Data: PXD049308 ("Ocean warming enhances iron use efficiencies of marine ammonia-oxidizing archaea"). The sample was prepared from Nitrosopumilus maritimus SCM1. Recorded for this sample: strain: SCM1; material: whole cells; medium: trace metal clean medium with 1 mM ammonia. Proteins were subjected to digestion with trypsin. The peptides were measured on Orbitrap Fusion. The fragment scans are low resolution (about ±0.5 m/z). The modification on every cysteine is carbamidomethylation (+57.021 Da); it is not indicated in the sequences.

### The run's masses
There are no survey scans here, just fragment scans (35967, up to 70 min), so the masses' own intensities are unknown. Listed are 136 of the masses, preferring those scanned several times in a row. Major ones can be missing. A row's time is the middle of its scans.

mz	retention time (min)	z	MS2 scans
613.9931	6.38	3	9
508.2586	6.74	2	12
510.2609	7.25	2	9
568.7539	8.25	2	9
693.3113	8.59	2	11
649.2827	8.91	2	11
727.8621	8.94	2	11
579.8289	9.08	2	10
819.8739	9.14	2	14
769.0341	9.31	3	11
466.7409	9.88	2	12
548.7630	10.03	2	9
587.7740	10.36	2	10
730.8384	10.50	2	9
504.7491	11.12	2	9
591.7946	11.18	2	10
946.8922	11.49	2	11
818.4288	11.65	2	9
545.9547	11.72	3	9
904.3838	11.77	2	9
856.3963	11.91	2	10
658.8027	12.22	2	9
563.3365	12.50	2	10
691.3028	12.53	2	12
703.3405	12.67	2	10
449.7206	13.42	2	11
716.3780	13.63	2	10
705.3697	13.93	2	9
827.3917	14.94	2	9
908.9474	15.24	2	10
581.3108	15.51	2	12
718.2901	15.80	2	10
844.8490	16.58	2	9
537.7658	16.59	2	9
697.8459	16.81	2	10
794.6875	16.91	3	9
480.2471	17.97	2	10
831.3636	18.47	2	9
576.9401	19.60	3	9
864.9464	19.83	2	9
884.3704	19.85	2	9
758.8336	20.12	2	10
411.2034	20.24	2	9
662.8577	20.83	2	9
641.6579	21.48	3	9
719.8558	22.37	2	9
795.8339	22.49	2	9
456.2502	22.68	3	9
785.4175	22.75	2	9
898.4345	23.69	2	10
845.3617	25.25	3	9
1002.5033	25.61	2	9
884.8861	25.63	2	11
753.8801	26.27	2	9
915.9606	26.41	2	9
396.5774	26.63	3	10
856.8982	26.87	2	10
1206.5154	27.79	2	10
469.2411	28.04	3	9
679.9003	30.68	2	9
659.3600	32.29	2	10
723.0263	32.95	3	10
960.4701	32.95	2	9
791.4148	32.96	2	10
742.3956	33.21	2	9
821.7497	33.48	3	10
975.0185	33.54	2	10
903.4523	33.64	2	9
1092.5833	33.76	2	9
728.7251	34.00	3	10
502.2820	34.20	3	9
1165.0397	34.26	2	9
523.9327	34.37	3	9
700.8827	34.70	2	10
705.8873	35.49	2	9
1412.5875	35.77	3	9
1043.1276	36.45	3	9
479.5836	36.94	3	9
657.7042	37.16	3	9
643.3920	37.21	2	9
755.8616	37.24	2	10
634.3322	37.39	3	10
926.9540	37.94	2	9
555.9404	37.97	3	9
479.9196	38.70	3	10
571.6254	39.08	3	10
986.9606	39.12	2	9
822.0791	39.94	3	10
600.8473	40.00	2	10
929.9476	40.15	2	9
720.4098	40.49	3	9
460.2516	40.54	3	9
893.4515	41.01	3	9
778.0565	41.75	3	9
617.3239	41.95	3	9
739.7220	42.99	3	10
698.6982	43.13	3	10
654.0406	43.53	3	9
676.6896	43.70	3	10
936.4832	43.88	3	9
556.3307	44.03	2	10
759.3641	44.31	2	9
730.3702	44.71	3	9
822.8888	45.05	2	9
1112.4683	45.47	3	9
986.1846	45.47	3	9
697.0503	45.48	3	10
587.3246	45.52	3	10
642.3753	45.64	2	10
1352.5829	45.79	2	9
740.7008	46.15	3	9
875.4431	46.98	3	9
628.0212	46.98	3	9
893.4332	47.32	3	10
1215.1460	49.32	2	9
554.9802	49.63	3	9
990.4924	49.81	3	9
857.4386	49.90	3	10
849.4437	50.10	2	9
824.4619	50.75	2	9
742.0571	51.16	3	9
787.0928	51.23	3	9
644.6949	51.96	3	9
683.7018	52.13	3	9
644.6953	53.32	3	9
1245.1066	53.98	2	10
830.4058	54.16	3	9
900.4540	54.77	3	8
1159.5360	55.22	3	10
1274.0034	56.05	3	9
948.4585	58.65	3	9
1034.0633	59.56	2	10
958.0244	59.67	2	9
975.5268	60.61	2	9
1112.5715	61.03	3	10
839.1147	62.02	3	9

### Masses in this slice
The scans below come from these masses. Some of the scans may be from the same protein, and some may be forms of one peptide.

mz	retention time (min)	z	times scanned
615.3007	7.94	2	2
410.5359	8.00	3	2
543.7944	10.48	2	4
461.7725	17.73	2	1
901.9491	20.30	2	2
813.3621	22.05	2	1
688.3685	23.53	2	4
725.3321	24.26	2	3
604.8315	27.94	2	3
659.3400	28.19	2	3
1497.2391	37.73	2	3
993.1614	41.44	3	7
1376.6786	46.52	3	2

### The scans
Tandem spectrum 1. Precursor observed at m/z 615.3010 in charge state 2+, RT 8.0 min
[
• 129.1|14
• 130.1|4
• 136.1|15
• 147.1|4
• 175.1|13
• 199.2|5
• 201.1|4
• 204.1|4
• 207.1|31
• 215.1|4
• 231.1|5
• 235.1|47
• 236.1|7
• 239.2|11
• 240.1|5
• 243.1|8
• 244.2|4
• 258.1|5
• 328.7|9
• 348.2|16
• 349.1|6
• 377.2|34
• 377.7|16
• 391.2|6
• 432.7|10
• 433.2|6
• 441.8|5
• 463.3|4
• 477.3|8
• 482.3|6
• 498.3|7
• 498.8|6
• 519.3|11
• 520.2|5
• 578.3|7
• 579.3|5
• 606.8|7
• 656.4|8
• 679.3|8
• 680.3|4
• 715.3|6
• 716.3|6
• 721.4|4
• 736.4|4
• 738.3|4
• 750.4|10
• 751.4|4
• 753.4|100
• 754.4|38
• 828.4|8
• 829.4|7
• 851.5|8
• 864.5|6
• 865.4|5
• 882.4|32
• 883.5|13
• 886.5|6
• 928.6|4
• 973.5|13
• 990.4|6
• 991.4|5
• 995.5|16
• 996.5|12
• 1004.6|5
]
Suggested sequence: SFIEPHQTDR
Confidence in the match: 99%
Protein: Amidophosphoribosyltransferase (purF, A9A5G6)
Assignments:
y6	753.4
b2	235.1
y6 13C	754.4
y6²⁺	377.2
y7	882.4
a2	207.1
y8	995.5
b3	348.2
y7 13C	883.5
y1	175.1
y8 13C	996.5
y4	519.3
y5²⁺	328.7
y5	656.4
b4	477.3
y8²⁺	498.3
y3	391.2
y7²⁺	441.8
y6-NH3	736.4

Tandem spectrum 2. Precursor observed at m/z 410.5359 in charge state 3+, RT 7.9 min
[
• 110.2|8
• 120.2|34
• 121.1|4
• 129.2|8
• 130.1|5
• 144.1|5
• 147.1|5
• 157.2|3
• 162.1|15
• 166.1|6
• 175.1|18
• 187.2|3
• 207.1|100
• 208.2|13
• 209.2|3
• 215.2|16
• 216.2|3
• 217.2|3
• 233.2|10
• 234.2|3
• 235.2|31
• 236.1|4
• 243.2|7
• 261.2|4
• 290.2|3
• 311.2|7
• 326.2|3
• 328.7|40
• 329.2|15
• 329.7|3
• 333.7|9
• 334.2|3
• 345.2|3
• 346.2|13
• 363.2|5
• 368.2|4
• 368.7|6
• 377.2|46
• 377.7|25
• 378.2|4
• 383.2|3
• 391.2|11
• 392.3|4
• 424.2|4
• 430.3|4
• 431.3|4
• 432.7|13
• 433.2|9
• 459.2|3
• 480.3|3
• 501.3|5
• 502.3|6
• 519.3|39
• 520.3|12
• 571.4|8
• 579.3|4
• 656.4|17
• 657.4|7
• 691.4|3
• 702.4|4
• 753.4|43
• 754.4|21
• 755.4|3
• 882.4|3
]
The same neutral mass as scan 1, in a different charge state and at about the same time. The peaks in common include scan 1's y1, y3, y4, y5, y5²⁺, y6, y6²⁺ and y7.
Suggested sequence: SFIEPHQTDR
Confidence in the match: 99%
Protein: Amidophosphoribosyltransferase (purF, A9A5G6)
Assignments:
a2	207.1
y6²⁺	377.2
y6	753.4
y5²⁺	328.7
y4	519.3
imm(F)	120.2
b2	235.2
y6 13C	754.4
y1	175.1
y5	656.4
y4 13C	520.3
y3	391.2
imm(H)	110.2
y5 13C	657.4
y4-NH3	502.3
y4-H2O	501.3
y3 13C	392.3
b4-H2O	459.2
y7	882.4
y1-H2O	157.2
y2	290.2
b2-H2O	217.2

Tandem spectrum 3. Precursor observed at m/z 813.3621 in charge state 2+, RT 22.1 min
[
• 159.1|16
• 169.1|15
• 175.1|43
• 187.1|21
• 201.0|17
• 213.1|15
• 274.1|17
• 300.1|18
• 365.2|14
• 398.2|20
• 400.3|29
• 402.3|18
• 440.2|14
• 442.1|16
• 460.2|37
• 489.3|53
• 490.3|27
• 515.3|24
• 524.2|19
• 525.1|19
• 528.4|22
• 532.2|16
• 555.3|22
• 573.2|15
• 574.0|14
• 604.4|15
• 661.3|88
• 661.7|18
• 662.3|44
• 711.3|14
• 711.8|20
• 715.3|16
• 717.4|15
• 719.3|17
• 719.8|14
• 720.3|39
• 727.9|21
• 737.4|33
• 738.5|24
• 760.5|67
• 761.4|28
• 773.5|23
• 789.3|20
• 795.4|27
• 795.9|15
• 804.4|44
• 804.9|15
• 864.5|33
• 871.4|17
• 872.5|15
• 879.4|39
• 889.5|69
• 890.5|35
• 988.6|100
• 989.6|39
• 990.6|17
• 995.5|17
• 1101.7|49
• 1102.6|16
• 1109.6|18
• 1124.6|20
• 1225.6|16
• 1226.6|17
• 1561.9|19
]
Suggested sequence: DGIDTEMFSDDPKR
Confidence in the match: 99%
Protein: Amidophosphoribosyltransferase (purF, A9A5G6)
Assignments:
precursor-H2O²⁺	804.4
y1	175.1
y7	864.5
y3	400.3
y4	515.3
y9	1124.6
y8	995.5
b11	1226.6
y10	1225.6
y6	717.4

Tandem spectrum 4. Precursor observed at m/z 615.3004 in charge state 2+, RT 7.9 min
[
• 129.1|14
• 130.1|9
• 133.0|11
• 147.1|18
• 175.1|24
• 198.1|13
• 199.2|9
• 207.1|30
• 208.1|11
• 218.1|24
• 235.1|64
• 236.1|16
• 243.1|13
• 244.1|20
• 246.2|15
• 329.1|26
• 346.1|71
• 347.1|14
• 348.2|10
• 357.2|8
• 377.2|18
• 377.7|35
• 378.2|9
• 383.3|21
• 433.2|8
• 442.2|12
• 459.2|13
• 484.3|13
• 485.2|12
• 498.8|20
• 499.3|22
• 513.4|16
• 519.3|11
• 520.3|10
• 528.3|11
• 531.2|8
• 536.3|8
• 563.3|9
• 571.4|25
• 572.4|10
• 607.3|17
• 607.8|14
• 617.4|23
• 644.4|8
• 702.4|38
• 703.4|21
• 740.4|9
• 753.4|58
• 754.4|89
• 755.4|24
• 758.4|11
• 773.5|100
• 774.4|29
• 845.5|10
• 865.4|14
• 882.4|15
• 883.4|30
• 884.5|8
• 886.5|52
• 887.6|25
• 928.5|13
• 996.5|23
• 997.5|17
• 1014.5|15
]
The same neutral mass as scan 2, in a different charge state and at about the same time. Recurring here: that scan's b2, y1, y4, y6, y6²⁺ and y7.
Suggested sequence: SFIEPHQTDR
Confidence in the match: 99%
Protein: Amidophosphoribosyltransferase (purF, A9A5G6)
Assignments:
b2	235.1
y6	753.4
a2	207.1
y1	175.1
y6²⁺	377.2
y7	882.4
y7-NH3	865.4
b4-H2O	459.2
y4	519.3

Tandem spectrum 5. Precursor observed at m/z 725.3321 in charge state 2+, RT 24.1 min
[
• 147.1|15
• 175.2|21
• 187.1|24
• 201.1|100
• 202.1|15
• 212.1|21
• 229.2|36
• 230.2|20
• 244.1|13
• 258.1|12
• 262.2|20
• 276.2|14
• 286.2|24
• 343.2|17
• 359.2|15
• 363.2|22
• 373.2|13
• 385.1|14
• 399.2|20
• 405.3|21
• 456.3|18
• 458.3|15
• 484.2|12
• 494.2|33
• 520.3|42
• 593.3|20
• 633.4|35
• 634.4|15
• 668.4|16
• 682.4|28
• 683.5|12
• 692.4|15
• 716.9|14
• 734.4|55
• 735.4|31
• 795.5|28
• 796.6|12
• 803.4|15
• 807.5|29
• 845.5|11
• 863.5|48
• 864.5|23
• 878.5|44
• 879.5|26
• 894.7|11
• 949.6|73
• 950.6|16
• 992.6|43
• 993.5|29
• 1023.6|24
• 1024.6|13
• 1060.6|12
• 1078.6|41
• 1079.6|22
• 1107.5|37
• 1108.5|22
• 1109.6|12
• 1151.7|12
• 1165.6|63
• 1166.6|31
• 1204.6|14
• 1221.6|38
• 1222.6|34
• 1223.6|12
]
Suggested sequence: DLNDEETIDMVR
Confidence in the match: 99%
Protein: Amidophosphoribosyltransferase (purF, A9A5G6)
Assignments:
a2	201.1
y6	734.4
y7	863.5
y8	992.6
y4	520.3
y10	1221.6
y9	1107.5
b2	229.2
y5	633.4
y10 13C	1222.6
y6 13C	735.4
y8 13C	993.5
y7 13C	864.5
y9 13C	1108.5
y1	175.2
y3	405.3
b3	343.2
b4	458.3
y5 13C	634.4
y10-NH3	1204.6
y7-H2O	845.5

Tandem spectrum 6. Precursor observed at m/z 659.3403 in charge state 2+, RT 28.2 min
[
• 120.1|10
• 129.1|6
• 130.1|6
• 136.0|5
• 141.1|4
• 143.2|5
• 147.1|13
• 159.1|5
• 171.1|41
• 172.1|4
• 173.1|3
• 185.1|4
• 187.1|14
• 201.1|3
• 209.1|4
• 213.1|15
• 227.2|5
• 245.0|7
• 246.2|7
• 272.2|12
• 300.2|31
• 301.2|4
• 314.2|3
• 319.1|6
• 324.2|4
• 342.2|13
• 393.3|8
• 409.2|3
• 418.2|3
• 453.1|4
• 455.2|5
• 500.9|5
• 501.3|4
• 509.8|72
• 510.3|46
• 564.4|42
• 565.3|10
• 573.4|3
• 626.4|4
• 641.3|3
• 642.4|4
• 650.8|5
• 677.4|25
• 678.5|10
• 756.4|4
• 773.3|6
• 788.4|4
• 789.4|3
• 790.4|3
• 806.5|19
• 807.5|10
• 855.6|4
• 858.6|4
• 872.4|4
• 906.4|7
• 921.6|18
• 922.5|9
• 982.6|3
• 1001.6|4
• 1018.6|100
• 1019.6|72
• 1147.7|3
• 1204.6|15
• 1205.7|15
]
Suggested sequence: LGEPDEIGNFVK
Confidence in the match: 99%
Protein: Short-chain dehydrogenase/reductase SDR (Nmar_0173, A9A1U8)
Assignments:
y9	1018.6
y9 13C	1019.6
y9²⁺	509.8
y5	564.4
b2	171.1
b3	300.2
y6	677.4
y7	806.5
y8	921.6
y11	1204.6
y1	147.1
a3	272.2
y6 13C	678.5
y5 13C	565.3
y7 13C	807.5
imm(F)	120.1
y8 13C	922.5
y3	393.3
y2	246.2
y1-NH3	130.1
y1-H2O	129.1
a2	143.2
y9-NH3	1001.6
y7-H2O	788.4
y10	1147.7
b6	641.3

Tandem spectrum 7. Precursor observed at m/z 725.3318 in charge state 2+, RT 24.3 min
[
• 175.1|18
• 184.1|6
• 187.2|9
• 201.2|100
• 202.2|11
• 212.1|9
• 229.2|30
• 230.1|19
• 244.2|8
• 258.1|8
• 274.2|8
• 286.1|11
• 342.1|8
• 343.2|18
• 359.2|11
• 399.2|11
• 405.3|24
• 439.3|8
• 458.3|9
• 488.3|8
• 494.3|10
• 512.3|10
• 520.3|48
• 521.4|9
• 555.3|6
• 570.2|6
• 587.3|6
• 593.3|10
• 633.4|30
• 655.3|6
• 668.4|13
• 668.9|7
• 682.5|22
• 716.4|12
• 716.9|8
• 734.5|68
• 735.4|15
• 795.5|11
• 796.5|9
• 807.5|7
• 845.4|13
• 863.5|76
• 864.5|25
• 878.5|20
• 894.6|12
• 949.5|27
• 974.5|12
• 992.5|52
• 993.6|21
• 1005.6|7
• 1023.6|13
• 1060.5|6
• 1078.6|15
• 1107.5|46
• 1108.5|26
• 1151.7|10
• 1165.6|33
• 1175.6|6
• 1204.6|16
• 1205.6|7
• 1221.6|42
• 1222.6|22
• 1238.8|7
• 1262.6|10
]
The same precursor as scan 5 and at about the same time. Recurring here: scan 5's y3, y4, y5, y6, y7, y8, y9 and y10.
Suggested sequence: DLNDEETIDMVR
Confidence in the match: 99%
Protein: Amidophosphoribosyltransferase (purF, A9A5G6)
Assignments:
a2	201.2
y7	863.5
y6	734.5
y8	992.5
y4	520.3
y9	1107.5
y10	1221.6
y5	633.4
b2	229.2
y9 13C	1108.5
y7 13C	864.5
y3	405.3
y10 13C	1222.6
y8 13C	993.6
y1	175.1
b3	343.2
y6 13C	735.4
y7-H2O	845.4
y8-H2O	974.5
y4 13C	521.4
b2-NH3	212.1
b4	458.3
y2	274.2
b5-NH3	570.2
b5	587.3

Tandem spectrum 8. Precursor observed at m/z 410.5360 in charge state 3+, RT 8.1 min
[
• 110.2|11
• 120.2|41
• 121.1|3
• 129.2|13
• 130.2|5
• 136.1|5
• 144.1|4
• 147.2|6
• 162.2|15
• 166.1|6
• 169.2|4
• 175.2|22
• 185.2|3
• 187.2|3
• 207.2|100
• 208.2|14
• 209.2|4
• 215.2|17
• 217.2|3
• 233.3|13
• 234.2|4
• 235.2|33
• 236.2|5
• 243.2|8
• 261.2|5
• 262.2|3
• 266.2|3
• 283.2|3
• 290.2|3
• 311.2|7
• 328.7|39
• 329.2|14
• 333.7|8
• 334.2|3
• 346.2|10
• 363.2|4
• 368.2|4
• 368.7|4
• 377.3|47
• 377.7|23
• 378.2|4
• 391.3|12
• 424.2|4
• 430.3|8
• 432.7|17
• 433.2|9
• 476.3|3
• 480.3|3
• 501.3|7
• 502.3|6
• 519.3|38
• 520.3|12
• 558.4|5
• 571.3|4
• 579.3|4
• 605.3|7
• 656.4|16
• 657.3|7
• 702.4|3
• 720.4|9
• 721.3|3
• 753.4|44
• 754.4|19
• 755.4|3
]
The same neutral mass as scan 4, in a different charge state and at about the same time. The peaks in common include scan 4's b2, y1, y4, y6 and y6²⁺.
Suggested sequence: SFIEPHQTDR
Confidence in the match: 99%
Protein: Amidophosphoribosyltransferase (purF, A9A5G6)
Assignments:
a2	207.2
y6²⁺	377.3
y6	753.4
imm(F)	120.2
y5²⁺	328.7
y4	519.3
b2	235.2
y1	175.2
y6 13C	754.4
y7-H2O²⁺	432.7
y5	656.4
y4 13C	520.3
y3	391.3
imm(H)	110.2
y5 13C	657.3
y4-H2O	501.3
y2	290.2

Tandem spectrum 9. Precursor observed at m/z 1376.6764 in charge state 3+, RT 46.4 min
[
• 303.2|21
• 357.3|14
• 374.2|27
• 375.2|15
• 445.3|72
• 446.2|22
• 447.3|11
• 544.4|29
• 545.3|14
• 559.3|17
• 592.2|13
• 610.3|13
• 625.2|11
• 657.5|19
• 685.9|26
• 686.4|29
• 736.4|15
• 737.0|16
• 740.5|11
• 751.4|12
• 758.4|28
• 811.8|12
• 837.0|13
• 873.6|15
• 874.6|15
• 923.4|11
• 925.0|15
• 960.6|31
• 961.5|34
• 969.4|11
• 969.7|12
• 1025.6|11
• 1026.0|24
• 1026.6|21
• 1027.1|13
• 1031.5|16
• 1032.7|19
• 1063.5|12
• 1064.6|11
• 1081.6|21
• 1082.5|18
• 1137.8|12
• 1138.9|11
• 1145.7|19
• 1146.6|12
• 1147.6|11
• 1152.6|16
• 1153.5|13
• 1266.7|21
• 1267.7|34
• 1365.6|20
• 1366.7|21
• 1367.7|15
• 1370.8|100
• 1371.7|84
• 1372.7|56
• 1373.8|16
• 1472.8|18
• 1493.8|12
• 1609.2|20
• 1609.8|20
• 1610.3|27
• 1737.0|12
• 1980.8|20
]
Suggested sequence: DLCVAHNGTIANVQELSNLVGGCSFTPQNASDTLVAAQR
Confidence in the match: 99%
Protein: Amidophosphoribosyltransferase (purF, A9A5G6)
Assignments:
y4	445.3
y9	960.6
y5	544.4
y7	758.4
y3	374.2
y13²⁺	685.9
b19²⁺	1026.0
y4 13C	446.2
b13 13C	1366.7
b10	1081.6
y2	303.2
b12	1266.7
b13	1365.6
y11	1145.7
y6	657.5
b10 13C	1082.5
b5	559.3
y10	1031.5
b11	1152.6
y14²⁺	736.4
y8	873.6
y3-NH3	357.3
y11 13C	1146.6
b10-H2O	1063.5
b14	1493.8
y7-H2O	740.5

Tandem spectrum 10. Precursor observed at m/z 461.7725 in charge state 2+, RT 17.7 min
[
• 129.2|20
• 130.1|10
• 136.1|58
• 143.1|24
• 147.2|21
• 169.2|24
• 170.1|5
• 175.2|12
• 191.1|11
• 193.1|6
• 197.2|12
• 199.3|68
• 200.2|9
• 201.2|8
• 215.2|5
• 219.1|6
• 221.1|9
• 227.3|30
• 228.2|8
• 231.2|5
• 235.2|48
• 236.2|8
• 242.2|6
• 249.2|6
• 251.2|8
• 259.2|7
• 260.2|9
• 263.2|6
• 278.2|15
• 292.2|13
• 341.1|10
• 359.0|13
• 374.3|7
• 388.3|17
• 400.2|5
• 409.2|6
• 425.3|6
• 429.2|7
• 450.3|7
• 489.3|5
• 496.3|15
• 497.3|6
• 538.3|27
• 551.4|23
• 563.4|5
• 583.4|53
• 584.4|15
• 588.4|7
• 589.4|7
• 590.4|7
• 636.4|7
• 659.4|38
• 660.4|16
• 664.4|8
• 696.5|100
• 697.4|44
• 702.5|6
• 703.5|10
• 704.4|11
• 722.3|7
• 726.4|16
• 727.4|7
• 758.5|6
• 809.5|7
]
Suggested sequence: LIISSAYR
Confidence in the match: 99%
Protein: Short-chain dehydrogenase/reductase SDR (Nmar_0173, A9A1U8)
Assignments:
y6	696.5
a2	199.3
imm(Y)	136.1
y5	583.4
y6 13C	697.4
b2	227.3
y5 13C	584.4
y4	496.3
y5²⁺	292.2
y1	175.2
y7	809.5
y3	409.2
y4 13C	497.3

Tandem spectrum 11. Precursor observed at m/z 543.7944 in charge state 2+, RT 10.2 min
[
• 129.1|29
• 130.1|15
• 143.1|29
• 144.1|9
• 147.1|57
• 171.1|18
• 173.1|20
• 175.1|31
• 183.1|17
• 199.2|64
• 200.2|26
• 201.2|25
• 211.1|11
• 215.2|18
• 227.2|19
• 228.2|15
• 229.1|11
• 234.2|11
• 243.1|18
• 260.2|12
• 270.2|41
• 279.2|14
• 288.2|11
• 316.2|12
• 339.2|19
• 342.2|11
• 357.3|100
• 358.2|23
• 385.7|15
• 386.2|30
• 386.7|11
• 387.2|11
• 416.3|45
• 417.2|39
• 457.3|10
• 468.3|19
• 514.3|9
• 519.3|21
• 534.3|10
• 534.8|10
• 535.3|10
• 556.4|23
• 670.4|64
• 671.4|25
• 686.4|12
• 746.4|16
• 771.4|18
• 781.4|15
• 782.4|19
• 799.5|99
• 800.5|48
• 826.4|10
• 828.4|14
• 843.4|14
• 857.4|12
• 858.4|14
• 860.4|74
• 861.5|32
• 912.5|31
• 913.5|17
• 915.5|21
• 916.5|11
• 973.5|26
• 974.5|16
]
Suggested sequence: SSLENAQPLK
Confidence in the match: 99%
Protein: Amidophosphoribosyltransferase (purF, A9A5G6)
Assignments:
y3	357.3
y7	799.5
y6	670.4
y1 or a2	147.1
y7 13C	800.5
b3-H2O	270.2
b2	175.1
y8	912.5
y1-H2O	129.1
y6 13C	671.4
y5	556.4
y3 13C	358.2
y4-NH3	468.3
y7-NH3	782.4
y3-H2O	339.2
y8 13C	913.5
y7-H2O	781.4
y2 or a3	260.2
b3	288.2
precursor-H2O²⁺	534.8
b5-NH3	514.3

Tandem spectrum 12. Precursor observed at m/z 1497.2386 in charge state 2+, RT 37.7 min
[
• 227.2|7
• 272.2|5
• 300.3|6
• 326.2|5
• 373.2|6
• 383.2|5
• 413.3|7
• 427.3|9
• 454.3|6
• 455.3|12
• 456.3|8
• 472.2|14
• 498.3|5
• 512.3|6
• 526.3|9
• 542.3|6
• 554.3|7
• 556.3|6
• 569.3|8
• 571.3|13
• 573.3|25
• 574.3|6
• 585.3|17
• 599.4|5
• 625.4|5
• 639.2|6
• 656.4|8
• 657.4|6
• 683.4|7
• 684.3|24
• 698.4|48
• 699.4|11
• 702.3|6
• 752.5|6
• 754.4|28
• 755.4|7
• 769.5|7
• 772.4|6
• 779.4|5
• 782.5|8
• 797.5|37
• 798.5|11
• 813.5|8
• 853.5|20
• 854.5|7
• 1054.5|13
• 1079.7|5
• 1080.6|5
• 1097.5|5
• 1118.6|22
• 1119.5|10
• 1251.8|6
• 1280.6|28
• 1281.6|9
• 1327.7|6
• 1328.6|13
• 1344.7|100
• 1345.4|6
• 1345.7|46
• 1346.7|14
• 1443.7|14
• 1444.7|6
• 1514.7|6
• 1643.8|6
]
Suggested sequence: IIVGDAEVPEEVVEAVPEPM(ox)ATEPAEEK
Confidence in the match: 99%
Protein: Blue (Type 1) copper domain protein (Nmar_0185, A9A1W0)
Assignments:
y12	1344.7
b7	698.4
b8	797.5
y5	573.3
y6-H2O	684.3
y10	1118.6
y13	1443.7
b7 13C	699.4
b8 13C	798.5
y10 13C	1119.5
y15-H2O²⁺	813.5
b6	569.3
a8	769.5
b2	227.2
y12-NH3	1327.7
y13 13C	1444.7
y5-NH3	556.3
y14	1514.7
y5 13C	574.3
y6	702.3
b12	1251.8
y15	1643.8
b3	326.2
b8-H2O	779.4
b5	498.3
b4	383.2

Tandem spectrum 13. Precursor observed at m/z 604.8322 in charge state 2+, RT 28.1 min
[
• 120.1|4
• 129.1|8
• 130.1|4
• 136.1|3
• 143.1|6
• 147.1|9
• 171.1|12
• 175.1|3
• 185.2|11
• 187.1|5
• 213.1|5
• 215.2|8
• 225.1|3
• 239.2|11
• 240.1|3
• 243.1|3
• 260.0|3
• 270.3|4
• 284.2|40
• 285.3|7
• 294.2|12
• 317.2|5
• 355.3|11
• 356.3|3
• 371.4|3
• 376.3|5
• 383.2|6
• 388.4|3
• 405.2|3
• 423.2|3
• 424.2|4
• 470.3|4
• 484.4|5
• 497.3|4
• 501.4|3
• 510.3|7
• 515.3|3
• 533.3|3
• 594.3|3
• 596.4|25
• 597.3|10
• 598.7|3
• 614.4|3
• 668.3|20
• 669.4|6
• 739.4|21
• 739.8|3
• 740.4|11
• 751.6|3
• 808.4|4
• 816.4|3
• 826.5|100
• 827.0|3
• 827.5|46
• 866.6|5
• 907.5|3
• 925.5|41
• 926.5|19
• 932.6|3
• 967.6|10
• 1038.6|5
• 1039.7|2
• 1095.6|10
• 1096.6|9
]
Suggested sequence: LGLVSAASSEFK
Confidence in the match: 99%
Protein: Amidophosphoribosyltransferase (purF, A9A5G6)
Assignments:
y8	826.5
y9	925.5
b3	284.2
y7	739.4
y6	668.3
y9 13C	926.5
b2	171.1
y2	294.2
a4	355.3
y5	597.3
y11	1095.6
y1	147.1
y1-H2O	129.1
y4	510.3
y6 13C	669.4
a2	143.1
b4	383.2
y10	1038.6
imm(F)	120.1
y8-H2O	808.4
b5	470.3
y3-H2O	405.2
b7-H2O	594.3
y3	423.2
y9-H2O	907.5
y10 13C	1039.7

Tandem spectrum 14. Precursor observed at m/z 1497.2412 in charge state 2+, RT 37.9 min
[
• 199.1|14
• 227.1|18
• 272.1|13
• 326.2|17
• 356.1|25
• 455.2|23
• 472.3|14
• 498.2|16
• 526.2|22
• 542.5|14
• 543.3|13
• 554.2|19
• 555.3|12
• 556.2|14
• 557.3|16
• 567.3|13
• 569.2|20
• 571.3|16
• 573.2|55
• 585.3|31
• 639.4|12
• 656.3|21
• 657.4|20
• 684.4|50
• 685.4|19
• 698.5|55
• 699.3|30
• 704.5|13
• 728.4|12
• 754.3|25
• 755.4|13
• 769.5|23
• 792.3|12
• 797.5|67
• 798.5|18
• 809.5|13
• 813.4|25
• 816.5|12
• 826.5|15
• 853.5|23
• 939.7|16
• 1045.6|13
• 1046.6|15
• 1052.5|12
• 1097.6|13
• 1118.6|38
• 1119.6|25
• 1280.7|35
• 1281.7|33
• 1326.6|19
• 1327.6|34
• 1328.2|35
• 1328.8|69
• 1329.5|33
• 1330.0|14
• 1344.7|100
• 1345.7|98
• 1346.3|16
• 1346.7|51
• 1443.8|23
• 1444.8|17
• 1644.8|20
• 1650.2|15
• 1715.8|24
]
The same precursor as scan 12 and at about the same time. Shared peaks include that scan's b2, b3, b7, b8, y5, y10, y12 and y13.
Suggested sequence: IIVGDAEVPEEVVEAVPEPM(ox)ATEPAEEK
Confidence in the match: 90%
Protein: Blue (Type 1) copper domain protein (Nmar_0185, A9A1W0)
Assignments:
y12	1344.7
y12 13C	1345.7
b8	797.5
y5	573.2
b7	698.5
y6-H2O	684.4
y10	1118.6
y12-NH3	1327.6
b7 13C	699.3
y15-H2O²⁺	813.4
y10 13C	1119.6
y13	1443.8
a8	769.5
y12-H2O	1326.6
b2	227.1
b8 13C	798.5
y13 13C	1444.8
b3	326.2

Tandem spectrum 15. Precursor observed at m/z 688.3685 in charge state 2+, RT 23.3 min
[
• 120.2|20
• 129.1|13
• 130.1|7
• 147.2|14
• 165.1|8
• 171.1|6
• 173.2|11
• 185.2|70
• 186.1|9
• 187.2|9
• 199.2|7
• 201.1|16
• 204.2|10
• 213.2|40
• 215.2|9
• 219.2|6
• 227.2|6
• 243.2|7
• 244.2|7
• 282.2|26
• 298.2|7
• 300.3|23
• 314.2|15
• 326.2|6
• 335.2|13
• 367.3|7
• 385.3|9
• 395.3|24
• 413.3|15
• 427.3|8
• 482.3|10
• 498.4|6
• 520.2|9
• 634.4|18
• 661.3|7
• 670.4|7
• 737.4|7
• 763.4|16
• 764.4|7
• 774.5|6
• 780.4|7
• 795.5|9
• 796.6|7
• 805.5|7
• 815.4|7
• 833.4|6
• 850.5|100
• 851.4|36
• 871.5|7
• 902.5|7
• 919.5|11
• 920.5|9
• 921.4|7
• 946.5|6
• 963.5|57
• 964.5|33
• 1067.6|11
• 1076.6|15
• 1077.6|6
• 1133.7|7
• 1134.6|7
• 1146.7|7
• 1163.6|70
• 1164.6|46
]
Suggested sequence: LVSLISENGQMGK
Confidence in the match: 99%
Protein: Amidophosphoribosyltransferase (purF, A9A5G6)
Assignments:
y8	850.5
y11	1163.6
a2	185.2
y9	963.5
y11 13C	1164.6
b2	213.2
y8 13C	851.4
y9 13C	964.5
b3-H2O	282.2
b4-H2O	395.3
b3	300.3
y6	634.4
y7	763.4
y10	1076.6
b4	413.3
y1	147.2
y3	335.2
y1-H2O	129.1
y2	204.2
y9²⁺	482.3
y5	520.2
a4	385.3
y7 13C	764.4
y11-NH3	1146.7
y10 13C	1077.6
a5	498.4
y8-NH3	833.4
y9-NH3	946.5

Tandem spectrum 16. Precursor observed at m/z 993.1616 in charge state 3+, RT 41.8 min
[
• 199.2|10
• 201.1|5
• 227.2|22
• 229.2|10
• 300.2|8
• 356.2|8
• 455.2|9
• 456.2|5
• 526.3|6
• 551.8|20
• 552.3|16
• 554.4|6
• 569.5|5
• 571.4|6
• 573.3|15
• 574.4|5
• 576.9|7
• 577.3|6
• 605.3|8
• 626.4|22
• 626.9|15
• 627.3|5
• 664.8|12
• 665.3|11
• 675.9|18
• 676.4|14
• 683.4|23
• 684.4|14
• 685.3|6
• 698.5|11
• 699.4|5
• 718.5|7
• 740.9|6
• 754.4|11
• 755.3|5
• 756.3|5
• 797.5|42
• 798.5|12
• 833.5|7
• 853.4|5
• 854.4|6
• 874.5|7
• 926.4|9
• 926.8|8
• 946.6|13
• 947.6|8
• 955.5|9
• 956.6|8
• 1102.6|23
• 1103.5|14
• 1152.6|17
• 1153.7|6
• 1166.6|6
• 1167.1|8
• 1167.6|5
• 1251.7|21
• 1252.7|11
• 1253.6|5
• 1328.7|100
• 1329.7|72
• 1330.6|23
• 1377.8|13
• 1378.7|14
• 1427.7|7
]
Relative to scan 12, the neutral mass is about 16.00 Da lighter. Shared peaks include scan 12's b2, b6, b7, b8 and y5. Shifted by that mass: scan 12's y10 to 1102.6, y12 to 1328.7, y13 to 1427.7.
Suggested sequence: IIVGDAEVPEEVVEAVPEPMATEPAEEK
Confidence in the match: 90%
Protein: Blue (Type 1) copper domain protein (Nmar_0185, A9A1W0)
Assignments:
y12	1328.7
y12 13C	1329.7
b8	797.5
y10	1102.6
b2	227.2
b12²⁺	626.4
b12 or b24²⁺	1251.7
y10²⁺	551.8
b13²⁺	675.9
b11	1152.6
y5	573.3
y10 13C	1103.5
y12²⁺	664.8
b8 13C	798.5
b7	698.5
a2	199.2
b11²⁺	576.9
y13	1427.7
y8	874.5
b11 13C	1153.7
b6	569.5
y5 13C	574.4
b7 13C	699.4

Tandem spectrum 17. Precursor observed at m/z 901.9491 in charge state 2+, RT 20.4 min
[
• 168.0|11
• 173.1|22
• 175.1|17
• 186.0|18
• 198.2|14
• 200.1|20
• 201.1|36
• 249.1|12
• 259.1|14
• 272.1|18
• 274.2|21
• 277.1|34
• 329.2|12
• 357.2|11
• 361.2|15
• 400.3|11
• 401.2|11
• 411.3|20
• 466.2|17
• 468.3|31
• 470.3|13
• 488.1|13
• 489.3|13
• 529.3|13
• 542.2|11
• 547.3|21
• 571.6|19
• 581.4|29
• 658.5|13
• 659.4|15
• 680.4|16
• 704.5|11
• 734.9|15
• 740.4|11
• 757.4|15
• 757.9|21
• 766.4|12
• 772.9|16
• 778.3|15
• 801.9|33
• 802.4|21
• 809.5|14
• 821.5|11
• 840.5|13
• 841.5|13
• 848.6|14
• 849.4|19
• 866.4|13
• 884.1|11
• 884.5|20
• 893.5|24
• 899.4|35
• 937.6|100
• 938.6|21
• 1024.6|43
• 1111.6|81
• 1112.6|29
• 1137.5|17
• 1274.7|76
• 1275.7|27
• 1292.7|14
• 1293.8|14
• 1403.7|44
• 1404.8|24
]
Suggested sequence: SIAQEYSSPCVIGHVR
Confidence in the match: 99%
Protein: Amidophosphoribosyltransferase (purF, A9A5G6)
Assignments:
y8	937.6
y10	1111.6
y11	1274.7
y12	1403.7
y9	1024.6
b2	201.1
y14²⁺	801.9
y4	468.3
y10 13C	1112.6
y5	581.4
y11 13C	1275.7
y12 13C	1404.8
a2	173.1
y2	274.2
y8 13C	938.6
y3	411.3
b8-NH3	849.4
b3	272.1
y1	175.1
y6	680.4
b8	866.4
y7	840.5
b5	529.3
y13²⁺	766.4
b4	400.3

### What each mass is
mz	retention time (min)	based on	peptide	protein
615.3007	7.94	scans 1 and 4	SFIEPHQTDR	purF
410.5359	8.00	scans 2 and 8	SFIEPHQTDR	purF
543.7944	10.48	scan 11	SSLENAQPLK	purF
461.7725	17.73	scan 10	LIISSAYR	Short-chain dehydrogenase/reductase SDR (A9A1U8)
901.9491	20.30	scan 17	SIAQEYSSPCVIGHVR	purF
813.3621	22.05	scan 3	DGIDTEMFSDDPKR	purF
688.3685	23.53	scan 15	LVSLISENGQMGK	purF
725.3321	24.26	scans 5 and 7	DLNDEETIDMVR	purF
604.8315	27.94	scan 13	LGLVSAASSEFK	purF
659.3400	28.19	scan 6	LGEPDEIGNFVK	Short-chain dehydrogenase/reductase SDR (A9A1U8)
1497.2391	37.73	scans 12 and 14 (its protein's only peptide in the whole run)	IIVGDAEVPEEVVEAVPEPM(ox)ATEPAEEK	Blue (Type 1) copper domain protein (A9A1W0) (rests on one peptide)
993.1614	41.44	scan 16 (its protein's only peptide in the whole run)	IIVGDAEVPEEVVEAVPEPMATEPAEEK	Blue (Type 1) copper domain protein (A9A1W0) (rests on one peptide)
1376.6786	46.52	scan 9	DLCVAHNGTIANVQELSNLVGGCSFTPQNASDTLVAAQR	purF

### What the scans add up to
- Scans 1, 2, 3, 4, 5, 7, 8, 9, 11, 13, 15 and 17: 8 peptides of Amidophosphoribosyltransferase (purF, A9A5G6). These scans cover residues 61-88, 95-104, 107-158, 236-249, 333-342 and 422-433 of its 489 residues.
- Scans 6 and 10: 2 peptides of Short-chain dehydrogenase/reductase SDR (Nmar_0173, A9A1U8). These scans cover residues 118-125 and 178-189 of its 215 residues.